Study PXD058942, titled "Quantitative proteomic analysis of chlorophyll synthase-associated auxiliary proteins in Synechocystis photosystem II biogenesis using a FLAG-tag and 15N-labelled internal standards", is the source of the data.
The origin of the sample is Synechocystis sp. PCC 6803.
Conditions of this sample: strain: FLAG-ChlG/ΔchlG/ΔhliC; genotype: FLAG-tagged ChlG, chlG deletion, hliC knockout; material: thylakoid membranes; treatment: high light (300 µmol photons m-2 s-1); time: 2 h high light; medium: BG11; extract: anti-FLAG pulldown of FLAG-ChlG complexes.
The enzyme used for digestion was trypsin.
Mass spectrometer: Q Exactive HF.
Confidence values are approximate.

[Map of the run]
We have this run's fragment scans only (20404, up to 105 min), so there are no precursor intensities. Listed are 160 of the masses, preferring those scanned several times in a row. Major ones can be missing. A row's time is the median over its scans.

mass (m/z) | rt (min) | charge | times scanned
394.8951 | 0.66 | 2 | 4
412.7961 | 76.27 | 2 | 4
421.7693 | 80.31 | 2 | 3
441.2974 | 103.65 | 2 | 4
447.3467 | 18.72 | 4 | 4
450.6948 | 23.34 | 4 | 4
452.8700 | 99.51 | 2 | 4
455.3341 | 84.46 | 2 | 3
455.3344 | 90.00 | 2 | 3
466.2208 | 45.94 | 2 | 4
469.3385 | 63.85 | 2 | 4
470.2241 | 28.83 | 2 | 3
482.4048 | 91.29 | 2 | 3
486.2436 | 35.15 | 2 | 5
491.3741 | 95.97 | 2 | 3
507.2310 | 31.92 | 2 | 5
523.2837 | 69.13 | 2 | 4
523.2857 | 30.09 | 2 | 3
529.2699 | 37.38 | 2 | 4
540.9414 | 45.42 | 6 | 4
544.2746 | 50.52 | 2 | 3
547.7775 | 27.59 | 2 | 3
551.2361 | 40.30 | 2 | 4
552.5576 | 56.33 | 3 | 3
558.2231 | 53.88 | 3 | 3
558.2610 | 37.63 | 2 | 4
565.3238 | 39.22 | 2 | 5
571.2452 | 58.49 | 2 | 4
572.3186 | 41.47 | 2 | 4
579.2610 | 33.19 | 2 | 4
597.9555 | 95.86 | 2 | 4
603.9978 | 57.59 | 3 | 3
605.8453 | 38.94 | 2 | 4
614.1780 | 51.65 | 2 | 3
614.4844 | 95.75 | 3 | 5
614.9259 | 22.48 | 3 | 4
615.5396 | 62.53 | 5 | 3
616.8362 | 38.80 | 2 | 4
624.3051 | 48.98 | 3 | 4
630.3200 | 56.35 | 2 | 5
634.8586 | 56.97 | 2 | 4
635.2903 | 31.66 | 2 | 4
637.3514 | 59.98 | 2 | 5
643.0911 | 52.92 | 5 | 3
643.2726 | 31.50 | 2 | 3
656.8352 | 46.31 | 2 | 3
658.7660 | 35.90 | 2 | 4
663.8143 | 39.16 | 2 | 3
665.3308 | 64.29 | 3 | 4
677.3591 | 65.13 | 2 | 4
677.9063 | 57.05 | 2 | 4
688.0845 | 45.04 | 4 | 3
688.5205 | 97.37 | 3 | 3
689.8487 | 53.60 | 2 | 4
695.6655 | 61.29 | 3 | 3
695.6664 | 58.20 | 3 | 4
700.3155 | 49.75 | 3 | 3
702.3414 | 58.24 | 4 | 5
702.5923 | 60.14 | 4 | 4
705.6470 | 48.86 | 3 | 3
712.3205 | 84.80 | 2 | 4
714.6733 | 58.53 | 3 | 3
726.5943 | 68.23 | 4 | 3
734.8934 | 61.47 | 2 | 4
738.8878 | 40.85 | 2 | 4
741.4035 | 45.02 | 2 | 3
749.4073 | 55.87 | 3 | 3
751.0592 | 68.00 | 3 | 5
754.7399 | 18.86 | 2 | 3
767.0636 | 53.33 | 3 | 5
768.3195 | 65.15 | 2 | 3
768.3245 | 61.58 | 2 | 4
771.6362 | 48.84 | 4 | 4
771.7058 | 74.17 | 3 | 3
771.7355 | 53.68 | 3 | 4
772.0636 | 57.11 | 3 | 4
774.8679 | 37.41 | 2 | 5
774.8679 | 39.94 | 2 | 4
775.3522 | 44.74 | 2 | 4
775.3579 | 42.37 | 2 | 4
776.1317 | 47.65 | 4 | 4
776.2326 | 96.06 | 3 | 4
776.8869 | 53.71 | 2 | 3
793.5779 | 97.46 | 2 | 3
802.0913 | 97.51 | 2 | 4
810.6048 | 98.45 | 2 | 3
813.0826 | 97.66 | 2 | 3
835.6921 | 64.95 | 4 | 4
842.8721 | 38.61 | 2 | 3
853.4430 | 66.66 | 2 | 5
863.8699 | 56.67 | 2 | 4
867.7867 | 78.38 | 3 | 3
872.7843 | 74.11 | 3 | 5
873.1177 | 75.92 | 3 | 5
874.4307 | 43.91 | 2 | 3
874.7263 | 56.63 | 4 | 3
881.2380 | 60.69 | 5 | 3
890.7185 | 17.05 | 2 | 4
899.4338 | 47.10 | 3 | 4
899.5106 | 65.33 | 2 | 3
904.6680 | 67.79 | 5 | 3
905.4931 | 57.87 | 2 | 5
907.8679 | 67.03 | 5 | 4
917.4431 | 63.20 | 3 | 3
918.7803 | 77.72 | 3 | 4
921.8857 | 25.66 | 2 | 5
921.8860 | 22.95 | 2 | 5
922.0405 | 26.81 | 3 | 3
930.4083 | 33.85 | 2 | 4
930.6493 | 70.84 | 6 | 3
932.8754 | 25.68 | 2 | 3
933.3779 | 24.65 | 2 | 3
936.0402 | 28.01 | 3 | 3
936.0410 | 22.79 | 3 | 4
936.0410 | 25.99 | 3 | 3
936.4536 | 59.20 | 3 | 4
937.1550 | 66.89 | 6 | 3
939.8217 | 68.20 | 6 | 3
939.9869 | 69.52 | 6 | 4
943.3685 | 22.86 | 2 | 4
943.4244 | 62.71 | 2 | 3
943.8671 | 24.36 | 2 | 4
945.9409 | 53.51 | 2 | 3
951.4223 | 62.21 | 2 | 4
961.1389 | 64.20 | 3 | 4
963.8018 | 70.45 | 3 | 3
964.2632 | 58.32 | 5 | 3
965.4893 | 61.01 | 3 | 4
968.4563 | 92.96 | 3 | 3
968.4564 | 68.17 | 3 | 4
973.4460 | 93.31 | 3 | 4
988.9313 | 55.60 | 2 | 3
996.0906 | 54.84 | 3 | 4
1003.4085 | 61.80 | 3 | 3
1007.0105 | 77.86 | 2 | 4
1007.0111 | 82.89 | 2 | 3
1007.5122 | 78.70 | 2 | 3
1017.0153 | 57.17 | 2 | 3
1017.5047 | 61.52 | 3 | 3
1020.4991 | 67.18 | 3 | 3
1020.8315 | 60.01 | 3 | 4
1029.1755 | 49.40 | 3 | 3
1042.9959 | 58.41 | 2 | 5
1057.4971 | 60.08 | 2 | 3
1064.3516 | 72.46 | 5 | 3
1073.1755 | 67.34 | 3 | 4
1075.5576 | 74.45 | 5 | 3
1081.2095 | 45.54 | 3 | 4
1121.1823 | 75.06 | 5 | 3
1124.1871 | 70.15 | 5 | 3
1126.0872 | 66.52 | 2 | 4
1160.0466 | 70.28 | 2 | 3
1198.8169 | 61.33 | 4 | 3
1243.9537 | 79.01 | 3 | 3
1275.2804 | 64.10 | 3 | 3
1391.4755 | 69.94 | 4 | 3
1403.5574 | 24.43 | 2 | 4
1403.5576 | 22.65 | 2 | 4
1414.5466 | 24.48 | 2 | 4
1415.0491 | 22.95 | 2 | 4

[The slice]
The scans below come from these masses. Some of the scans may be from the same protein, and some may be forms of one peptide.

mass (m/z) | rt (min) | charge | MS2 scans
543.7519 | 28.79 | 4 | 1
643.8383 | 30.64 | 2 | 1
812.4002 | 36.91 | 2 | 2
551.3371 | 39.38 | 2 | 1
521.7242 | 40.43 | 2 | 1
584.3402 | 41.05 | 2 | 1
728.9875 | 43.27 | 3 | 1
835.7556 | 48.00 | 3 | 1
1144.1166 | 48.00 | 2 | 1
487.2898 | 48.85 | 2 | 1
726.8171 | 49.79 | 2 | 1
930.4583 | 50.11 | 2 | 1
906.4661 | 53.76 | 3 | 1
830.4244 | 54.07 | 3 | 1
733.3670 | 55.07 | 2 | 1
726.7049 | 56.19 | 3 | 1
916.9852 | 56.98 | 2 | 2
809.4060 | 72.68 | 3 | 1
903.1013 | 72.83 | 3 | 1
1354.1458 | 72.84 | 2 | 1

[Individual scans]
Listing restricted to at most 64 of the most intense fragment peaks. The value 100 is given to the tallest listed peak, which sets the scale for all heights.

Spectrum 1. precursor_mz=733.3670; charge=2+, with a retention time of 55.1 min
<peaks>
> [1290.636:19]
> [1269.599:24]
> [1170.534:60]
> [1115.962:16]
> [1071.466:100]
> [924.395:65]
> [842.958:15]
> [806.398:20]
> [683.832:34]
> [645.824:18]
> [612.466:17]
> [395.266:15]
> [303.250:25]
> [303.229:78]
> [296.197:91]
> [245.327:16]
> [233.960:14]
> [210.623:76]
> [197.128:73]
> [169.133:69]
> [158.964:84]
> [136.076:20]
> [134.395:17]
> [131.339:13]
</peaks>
What each peak is: y8 924.40, y9 1071.47, y10 1170.53, y11 1269.60, y12^2+ 683.83, b2 197.13, b3 296.20, b4 395.27, a2 169.13
Potential peptides:
#1 VPVVFGC(+57.02)WTSASR - 90%
From: Negative aliphatic amidase regulator (amiC, P74390)

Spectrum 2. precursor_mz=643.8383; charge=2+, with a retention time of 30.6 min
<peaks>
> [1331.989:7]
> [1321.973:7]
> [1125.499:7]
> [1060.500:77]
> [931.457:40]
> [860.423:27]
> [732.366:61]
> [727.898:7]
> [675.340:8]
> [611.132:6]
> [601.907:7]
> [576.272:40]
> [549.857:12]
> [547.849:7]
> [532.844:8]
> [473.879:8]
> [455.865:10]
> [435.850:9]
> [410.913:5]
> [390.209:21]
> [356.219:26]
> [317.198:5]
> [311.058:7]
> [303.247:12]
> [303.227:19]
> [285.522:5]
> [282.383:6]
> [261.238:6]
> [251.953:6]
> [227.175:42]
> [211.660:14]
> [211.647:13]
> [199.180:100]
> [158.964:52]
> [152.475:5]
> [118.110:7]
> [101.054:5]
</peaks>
What each peak is: y3 390.21, y5 576.27, y6 675.34, y7 732.37, y8 860.42, y9 931.46, y10 1060.50, b2 227.18, b3 356.22, a2 199.18
Potential peptides:
#1 IIEAQGVADSQR - 99%
From: Slr1768 protein (slr1768, P73049)

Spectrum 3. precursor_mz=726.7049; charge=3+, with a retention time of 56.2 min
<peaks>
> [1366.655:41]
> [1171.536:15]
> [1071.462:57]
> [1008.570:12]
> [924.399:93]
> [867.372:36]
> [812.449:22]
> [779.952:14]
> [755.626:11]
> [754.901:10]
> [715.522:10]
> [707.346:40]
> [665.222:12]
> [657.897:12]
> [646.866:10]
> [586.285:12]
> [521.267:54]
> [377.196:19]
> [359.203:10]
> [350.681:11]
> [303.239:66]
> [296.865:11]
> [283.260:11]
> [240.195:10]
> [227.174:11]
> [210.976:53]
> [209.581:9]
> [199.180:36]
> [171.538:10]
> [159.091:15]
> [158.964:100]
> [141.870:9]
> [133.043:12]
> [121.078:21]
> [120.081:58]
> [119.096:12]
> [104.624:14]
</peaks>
Against scan 1, the neutral mass is about 712.37 Da heavier. Recurring here: that scan's y8 and y9. Shifted by that mass: that scan's b3 to 1008.57 (b9 here).
What each peak is: y5 521.27, y6 707.35, y7 867.37, y8 924.40, y9 1071.46, y12 1366.66, b2 227.17, b7 812.45, b9 1008.57, a2 199.18, immonium F 120.08, immonium C(cam) 133.04, immonium W 159.09
Potential peptides:
#1 LIDQDKVPVVFGC(+57.02)WTSASR - 90%
From: Negative aliphatic amidase regulator (amiC, P74390)

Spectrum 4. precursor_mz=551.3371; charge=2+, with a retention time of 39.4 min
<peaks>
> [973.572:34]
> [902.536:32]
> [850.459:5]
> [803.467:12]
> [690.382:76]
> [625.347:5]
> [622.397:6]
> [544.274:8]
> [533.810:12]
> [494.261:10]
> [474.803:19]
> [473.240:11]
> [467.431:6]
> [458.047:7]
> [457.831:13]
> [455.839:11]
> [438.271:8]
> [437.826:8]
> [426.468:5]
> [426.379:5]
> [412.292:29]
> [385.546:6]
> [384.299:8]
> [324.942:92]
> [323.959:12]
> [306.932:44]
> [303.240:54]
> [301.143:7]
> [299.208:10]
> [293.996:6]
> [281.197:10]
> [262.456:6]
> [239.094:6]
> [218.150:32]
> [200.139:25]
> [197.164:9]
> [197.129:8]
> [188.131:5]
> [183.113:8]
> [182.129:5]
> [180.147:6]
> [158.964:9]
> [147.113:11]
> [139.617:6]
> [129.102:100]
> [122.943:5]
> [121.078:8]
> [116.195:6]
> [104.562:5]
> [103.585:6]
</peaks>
What each peak is: y1 147.11, y2 218.15, y4 494.26, y6 690.38, y7 803.47, y8 902.54, y9 973.57, b2 200.14, b3 299.21, b4 412.29, y1-H2O 129.10, b2-H2O 182.13, b2-NH3 183.11, b3-H2O 281.20, a4 384.30, int. PVFE 473.24, int. PVFEA 544.27
Potential peptides:
#1 KAVLPVFEAK - 99%
From: Negative aliphatic amidase regulator (amiC, P74390)

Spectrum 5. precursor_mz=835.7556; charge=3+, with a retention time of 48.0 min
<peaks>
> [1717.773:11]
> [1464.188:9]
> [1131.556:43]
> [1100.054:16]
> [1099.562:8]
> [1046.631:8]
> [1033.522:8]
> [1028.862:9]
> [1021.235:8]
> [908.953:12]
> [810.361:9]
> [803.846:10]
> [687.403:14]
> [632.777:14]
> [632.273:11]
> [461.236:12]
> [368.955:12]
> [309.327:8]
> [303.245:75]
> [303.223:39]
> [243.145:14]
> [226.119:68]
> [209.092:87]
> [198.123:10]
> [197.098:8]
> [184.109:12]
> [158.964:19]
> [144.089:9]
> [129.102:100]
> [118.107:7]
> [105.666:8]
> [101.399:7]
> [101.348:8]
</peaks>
What each peak is: y4 461.24, y6 687.40, y9 1046.63, y20^2+ 1131.56, b2 243.15, y1-H2O 129.10, y20-CH4SO^2+ 1099.56, b2-NH3 226.12, y20-CH4SO^2+ isotope 1100.05
Potential peptides:
#1 NKPTFTPHM(+15.99)DTGDFVIIINAEK isolated at M+1 - 60%
From: Large ribosomal subunit protein uL13 (rplM, P73294), if the peptide is right

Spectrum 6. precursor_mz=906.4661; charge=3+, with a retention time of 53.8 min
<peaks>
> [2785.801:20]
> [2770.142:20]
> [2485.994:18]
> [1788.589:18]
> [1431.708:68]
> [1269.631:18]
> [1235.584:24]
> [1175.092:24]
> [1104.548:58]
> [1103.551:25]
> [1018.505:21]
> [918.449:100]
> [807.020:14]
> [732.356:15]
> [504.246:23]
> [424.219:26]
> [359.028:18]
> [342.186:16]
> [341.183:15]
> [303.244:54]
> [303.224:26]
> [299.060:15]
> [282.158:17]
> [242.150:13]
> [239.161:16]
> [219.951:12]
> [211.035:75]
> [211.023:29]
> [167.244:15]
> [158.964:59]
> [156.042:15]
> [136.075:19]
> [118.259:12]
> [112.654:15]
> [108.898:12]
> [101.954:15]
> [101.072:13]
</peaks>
What each peak is: y6 732.36, y8 918.45, y10 1104.55, y11 1235.58, y13 1431.71, y18^2+ 1018.51, y20^2+ 1103.55, b2 242.15, b4-NH3 424.22, b12-NH3 1269.63, a1 101.07, int. PDK 341.18, int. PDKY 504.25, immonium Y 136.08
Potential peptides:
#1 QIQAAGLTPDKYPVMSVSVAEEEVR - 90%
From: Negative aliphatic amidase regulator (amiC, P74390)

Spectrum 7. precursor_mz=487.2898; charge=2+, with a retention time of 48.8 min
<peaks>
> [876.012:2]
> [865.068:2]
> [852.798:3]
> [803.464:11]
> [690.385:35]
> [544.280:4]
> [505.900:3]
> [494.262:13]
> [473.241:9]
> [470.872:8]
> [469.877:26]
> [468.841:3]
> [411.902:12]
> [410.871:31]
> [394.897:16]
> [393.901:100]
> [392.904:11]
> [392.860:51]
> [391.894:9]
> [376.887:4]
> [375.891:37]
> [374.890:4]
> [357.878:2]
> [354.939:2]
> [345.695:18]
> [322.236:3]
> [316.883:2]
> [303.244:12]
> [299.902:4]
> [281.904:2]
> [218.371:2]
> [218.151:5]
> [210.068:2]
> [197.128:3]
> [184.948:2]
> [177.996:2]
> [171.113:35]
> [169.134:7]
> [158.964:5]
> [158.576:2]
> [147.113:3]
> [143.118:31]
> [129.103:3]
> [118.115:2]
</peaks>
Relative to scan 4, this peptide measures about 128.09 Da lighter. The peaks in common include that scan's y1, y2, y4, y6 and y7. Moved by the same mass: that scan's b3 to 171.11 (b2 here).
What each peak is: y1 147.11, y2 218.15, y4 494.26, y6 690.39, y6^2+ 345.70, y7 803.46, b2 171.11, y1-H2O 129.10, a2 143.12, int. PVFE 473.24, int. PVFEA 544.28
Potential peptides:
#1 AVLPVFEAK - 99%
From: Negative aliphatic amidase regulator (amiC, P74390)

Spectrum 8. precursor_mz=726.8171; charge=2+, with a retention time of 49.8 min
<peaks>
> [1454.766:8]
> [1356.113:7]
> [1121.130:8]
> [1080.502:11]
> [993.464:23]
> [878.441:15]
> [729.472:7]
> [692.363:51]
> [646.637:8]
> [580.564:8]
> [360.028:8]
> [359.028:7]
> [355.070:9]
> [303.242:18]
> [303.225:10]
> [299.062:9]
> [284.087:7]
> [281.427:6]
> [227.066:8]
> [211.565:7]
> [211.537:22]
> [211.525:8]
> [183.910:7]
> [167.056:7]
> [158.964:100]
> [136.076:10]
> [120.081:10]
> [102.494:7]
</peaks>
What each peak is: y6 692.36, y7 878.44, y8 993.46, y9 1080.50, b2-H2O 227.07, b3-H2O 284.09, immonium F 120.08
Potential peptides:
#1 EDGASDWPTFAEK - 90%
From: Negative aliphatic amidase regulator (amiC, P74390)

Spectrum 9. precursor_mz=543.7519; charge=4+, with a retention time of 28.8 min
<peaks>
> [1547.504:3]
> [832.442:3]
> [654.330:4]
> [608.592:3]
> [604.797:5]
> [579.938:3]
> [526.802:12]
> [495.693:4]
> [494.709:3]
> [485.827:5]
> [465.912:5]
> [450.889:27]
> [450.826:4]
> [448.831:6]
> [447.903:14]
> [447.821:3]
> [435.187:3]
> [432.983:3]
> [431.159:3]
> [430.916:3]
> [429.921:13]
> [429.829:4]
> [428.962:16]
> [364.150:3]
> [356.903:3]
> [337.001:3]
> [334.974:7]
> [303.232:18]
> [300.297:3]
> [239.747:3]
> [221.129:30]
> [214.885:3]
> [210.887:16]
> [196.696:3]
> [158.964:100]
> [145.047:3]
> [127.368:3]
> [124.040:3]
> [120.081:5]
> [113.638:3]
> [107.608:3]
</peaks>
What each peak is: y7 832.44, y10^2+ 604.80, y11^2+ 654.33, y15^3+ 579.94, b3 364.15, b4 435.19, a2 221.13, immonium F 120.08
Potential peptides:
#1 TFDAPEGM(+15.99)VTM(+15.99)QPNHHISK - 90%
From: Negative aliphatic amidase regulator (amiC, P74390)

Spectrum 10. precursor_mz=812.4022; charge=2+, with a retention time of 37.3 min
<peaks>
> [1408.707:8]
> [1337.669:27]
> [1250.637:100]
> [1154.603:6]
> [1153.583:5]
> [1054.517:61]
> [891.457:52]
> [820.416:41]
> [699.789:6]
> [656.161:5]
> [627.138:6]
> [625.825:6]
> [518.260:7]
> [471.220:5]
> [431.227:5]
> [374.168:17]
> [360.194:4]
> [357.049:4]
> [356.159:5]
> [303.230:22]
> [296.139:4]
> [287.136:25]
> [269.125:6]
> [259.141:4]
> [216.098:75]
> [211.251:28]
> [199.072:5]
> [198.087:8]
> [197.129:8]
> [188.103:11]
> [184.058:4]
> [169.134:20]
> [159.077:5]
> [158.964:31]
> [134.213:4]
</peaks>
What each peak is: y8 820.42, y9 891.46, y10 1054.52, y11 1153.58, y12 1250.64, y12^2+ 625.83, y13 1337.67, y14 1408.71, b2 216.10, b3 287.14, b4 374.17, b5 471.22, b2-H2O 198.09, b2-NH3 199.07, b3-H2O 269.13, b4-H2O 356.16, a2 188.10, a3 259.14, int. AS 159.08, int. PV-CO 169.13, int. PV 197.13, int. PVY 360.19, int. PVYA 431.23
Potential peptides:
#1 NTASPVYAGSTAESLR - 90%
From: Phycobilisome 32.1 kDa linker polypeptide, phycocyanin-associated, rod 2 (cpcC2, P73204)

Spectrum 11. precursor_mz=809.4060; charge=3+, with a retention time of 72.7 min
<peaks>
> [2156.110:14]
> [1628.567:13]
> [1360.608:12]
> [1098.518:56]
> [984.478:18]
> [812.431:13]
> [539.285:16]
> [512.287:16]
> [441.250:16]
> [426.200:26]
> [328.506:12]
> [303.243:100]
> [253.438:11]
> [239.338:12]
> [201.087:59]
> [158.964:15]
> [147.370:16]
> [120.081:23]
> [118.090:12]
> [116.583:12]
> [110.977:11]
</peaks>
What each peak is: y3 441.25, y4 512.29, y7 812.43, y9 984.48, y10 1098.52, b2 201.09, int. PDGGV 426.20, int. PDGGVI 539.29, immonium F 120.08
Potential peptides:
#1 EALPDGGVIFNTLNGDSNVAFFK isolated at M+1 - 90%
From: Negative aliphatic amidase regulator (amiC, P74390)

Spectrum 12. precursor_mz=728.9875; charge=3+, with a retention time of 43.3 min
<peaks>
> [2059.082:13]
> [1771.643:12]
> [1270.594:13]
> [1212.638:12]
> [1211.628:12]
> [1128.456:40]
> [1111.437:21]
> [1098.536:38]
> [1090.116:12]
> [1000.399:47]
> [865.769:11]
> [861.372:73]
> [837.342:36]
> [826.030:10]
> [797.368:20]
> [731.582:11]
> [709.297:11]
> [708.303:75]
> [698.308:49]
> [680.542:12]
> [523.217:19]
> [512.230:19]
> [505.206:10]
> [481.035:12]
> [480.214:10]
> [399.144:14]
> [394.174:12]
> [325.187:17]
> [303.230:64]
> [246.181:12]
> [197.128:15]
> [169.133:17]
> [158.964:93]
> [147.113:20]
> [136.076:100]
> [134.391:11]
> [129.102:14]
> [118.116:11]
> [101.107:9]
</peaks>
What each peak is: y1 147.11, y3 394.17, y4 523.22, y6 708.30, y7 837.34, y8 1000.40, y9 1128.46, b3 399.14, b4 512.23, b5 698.31, b6 861.37, y1-H2O 129.10, y4-H2O 505.21, y9-NH3 1111.44, b6-CH4SO 797.37, int. PV-CO 169.13, int. PV 197.13, int. PVQ 325.19, immonium K 101.11, immonium Y 136.08
Potential peptides:
#1 NHM(+15.99)LWYPVQYEGQEC(+57.02)SK - 99%
From: Negative aliphatic amidase regulator (amiC, P74390)

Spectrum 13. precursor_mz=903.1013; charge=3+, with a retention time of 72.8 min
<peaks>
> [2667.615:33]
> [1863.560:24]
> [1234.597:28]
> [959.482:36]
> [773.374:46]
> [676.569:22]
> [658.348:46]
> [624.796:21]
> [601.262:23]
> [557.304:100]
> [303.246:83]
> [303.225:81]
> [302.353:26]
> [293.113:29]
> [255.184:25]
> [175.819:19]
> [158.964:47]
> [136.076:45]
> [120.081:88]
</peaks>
What each peak is: y5 557.30, y6 658.35, y7 773.37, y9 959.48, y11 1234.60, b2 293.11, immonium F 120.08, immonium Y 136.08
Potential peptides:
#1 EYLLGQFASWNYFQSVDTPANQK isolated at M+1 - 90%
From: Negative aliphatic amidase regulator (amiC, P74390)

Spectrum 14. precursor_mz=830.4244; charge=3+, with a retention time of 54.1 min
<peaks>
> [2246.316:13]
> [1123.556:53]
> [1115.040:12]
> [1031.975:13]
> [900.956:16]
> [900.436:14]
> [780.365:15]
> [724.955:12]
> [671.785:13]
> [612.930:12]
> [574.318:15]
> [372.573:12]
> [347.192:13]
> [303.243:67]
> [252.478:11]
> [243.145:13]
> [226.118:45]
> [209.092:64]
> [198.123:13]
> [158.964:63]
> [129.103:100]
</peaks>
What each peak is: y3 347.19, y5 574.32, y20^2+ 1123.56, b2 243.15, y1-H2O 129.10, y20-NH3^2+ 1115.04, b2-NH3 226.12
Potential peptides:
#1 NKPTFTPHMDTGDFVIIINAEK isolated at M+1 - 60%
From: Large ribosomal subunit protein uL13 (rplM, P73294), if the peptide is right

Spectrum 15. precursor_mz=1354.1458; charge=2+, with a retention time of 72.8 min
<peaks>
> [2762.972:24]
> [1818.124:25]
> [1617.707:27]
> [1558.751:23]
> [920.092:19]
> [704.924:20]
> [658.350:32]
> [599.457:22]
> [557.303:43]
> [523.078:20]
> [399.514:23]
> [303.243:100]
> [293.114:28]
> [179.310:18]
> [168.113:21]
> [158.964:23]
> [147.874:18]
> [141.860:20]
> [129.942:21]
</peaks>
What each peak is: y5 557.30, y6 658.35, b2 293.11
Potential peptides:
#1 EYLLGQFASWNYFQSVDTPANQK isolated at M+1 - 60%
From: Negative aliphatic amidase regulator (amiC, P74390), if the peptide is right

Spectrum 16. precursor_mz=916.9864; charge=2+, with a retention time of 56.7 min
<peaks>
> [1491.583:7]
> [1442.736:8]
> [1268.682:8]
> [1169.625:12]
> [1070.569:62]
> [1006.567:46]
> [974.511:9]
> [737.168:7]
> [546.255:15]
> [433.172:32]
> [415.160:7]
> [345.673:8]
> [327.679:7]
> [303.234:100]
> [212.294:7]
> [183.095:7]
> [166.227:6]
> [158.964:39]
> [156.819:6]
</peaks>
What each peak is: y10 1070.57, y11 1169.63, y12 1268.68, y10-CH4SO 1006.57, b4-H2O 433.17, b5-H2O 546.26
Potential peptides:
#1 DFSTIVVPPAQM(+15.99)VANVK isolated at M+1 - 60%
From: Nitrate/nitrite binding protein NrtA (nrtA, P73452), if the peptide is right

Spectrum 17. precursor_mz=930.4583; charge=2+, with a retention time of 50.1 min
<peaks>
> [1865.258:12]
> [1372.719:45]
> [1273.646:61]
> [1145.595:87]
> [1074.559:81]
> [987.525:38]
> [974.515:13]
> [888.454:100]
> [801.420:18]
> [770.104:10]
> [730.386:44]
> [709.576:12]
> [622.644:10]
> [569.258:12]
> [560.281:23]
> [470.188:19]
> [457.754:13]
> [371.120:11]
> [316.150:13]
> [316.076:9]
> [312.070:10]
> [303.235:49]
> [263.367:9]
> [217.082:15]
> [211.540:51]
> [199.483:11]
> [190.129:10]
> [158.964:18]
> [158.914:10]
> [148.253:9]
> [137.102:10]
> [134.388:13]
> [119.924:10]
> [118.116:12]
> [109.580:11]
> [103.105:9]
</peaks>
What each peak is: y5 560.28, y7 730.39, y8 801.42, y9 888.45, y10 987.53, y11 1074.56, y12 1145.60, y13 1273.65, y14 1372.72, b5-H2O 470.19, b6-H2O 569.26, int. SE 217.08, int. VSE 316.15
Potential peptides:
#1 GDVSEVQASVSAGIEAANR - 99%
From: Carboxysome shell protein CcmK2 (ccmK2, P72761)

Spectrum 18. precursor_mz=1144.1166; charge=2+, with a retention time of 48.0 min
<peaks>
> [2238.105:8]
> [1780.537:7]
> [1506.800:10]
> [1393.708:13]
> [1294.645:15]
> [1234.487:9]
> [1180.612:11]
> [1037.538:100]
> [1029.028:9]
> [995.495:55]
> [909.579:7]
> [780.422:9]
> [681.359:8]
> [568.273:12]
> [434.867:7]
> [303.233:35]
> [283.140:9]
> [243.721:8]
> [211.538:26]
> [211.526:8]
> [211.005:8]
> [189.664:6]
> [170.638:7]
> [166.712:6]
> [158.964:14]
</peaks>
What each peak is: y8 995.50, y10 1180.61, y11 1294.65, y12 1393.71, y13 1506.80, y19^2+ 1037.54, b7 681.36, b8 780.42, y19-NH3^2+ 1029.03, int. PGQ 283.14, int. PGQGEV 568.27
Potential peptides:
#1 LVPGQGEVIVNGKPGEIYFNR isolated at M+1 - 90%
From: Small ribosomal subunit protein uS9 (rpsI, P73293)

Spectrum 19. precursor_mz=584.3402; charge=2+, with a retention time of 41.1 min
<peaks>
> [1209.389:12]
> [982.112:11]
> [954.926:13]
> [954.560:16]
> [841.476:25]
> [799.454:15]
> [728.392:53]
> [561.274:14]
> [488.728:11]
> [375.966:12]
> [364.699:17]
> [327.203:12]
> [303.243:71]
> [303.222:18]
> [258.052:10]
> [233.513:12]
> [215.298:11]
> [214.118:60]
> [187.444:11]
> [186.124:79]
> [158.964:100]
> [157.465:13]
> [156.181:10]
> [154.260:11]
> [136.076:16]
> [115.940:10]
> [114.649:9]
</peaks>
What each peak is: y6 728.39, y6^2+ 364.70, y7 841.48, y8 954.56, b2 214.12, b3 327.20, a2 186.12
Potential peptides:
#1 NVILPENIQK - 90%
From: Slr1768 protein (slr1768, P73049)

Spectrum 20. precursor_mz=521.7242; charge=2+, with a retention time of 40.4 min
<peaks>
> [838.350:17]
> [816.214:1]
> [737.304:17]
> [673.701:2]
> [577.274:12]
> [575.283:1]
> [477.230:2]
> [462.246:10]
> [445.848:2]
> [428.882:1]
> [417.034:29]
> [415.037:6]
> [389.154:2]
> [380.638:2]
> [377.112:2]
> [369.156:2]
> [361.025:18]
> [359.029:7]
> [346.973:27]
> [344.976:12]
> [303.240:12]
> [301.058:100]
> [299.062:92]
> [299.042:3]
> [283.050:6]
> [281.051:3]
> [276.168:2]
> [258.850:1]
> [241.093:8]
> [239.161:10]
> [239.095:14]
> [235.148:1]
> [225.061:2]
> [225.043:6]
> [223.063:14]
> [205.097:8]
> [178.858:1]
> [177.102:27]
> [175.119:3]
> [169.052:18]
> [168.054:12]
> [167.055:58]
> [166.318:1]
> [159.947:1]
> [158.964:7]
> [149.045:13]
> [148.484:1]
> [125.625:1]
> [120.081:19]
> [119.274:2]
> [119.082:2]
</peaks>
What each peak is: y1 175.12, y2 276.17, y3 462.25, y4 577.27, y5 737.30, y5^2+ 369.16, y6 838.35, b2 205.10, a2 177.10, immonium F 120.08
Potential peptides:
#1 GFTC(+57.02)DWTR - 99%
From: Negative aliphatic amidase regulator (amiC, P74390)

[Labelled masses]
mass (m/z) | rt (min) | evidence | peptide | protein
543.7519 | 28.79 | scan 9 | TFDAPEGM(+15.99)VTM(+15.99)QPNHHISK | amiC
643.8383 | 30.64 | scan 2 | IIEAQGVADSQR | Slr1768 protein (P73049)
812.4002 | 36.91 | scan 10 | NTASPVYAGSTAESLR | cpcC2
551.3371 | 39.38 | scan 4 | KAVLPVFEAK | amiC
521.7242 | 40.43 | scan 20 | GFTC(+57.02)DWTR | amiC
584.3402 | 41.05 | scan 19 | NVILPENIQK | Slr1768 protein (P73049)
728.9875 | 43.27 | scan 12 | NHM(+15.99)LWYPVQYEGQEC(+57.02)SK | amiC
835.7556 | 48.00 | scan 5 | NKPTFTPHM(+15.99)DTGDFVIIINAEK isolated at M+1 (uncertain) | rplM, if the peptide is right
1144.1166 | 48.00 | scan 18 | LVPGQGEVIVNGKPGEIYFNR isolated at M+1 | rpsI
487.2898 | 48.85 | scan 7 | AVLPVFEAK | amiC
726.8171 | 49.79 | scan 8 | EDGASDWPTFAEK | amiC
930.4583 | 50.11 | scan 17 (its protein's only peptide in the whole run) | GDVSEVQASVSAGIEAANR | ccmK2 (rests on one peptide)
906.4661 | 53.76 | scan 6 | QIQAAGLTPDKYPVMSVSVAEEEVR | amiC
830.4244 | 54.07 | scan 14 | NKPTFTPHMDTGDFVIIINAEK isolated at M+1 (uncertain) | rplM, if the peptide is right
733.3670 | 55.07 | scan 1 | VPVVFGC(+57.02)WTSASR | amiC
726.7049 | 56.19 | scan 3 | LIDQDKVPVVFGC(+57.02)WTSASR | amiC
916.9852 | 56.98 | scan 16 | DFSTIVVPPAQM(+15.99)VANVK isolated at M+1 (uncertain) | nrtA, if the peptide is right
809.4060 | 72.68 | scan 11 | EALPDGGVIFNTLNGDSNVAFFK isolated at M+1 | amiC
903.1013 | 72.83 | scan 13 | EYLLGQFASWNYFQSVDTPANQK isolated at M+1 | amiC
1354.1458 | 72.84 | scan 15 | EYLLGQFASWNYFQSVDTPANQK isolated at M+1 (uncertain) | amiC, if the peptide is right

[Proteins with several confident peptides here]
- Scans 1, 3, 4, 6, 7, 8, 9, 11, 12, 13 and 20: 11 peptides of Negative aliphatic amidase regulator (amiC, P74390). These scans cover residues 102-114, 118-163, 241-288, 293-315, 372-390 and 427-434 of its 446 residues. Scan 15 may belong here too.
- Scans 2 and 19: 2 peptides of Slr1768 protein (slr1768, P73049). These scans cover residues 201-210 and 240-251 of its 298 residues.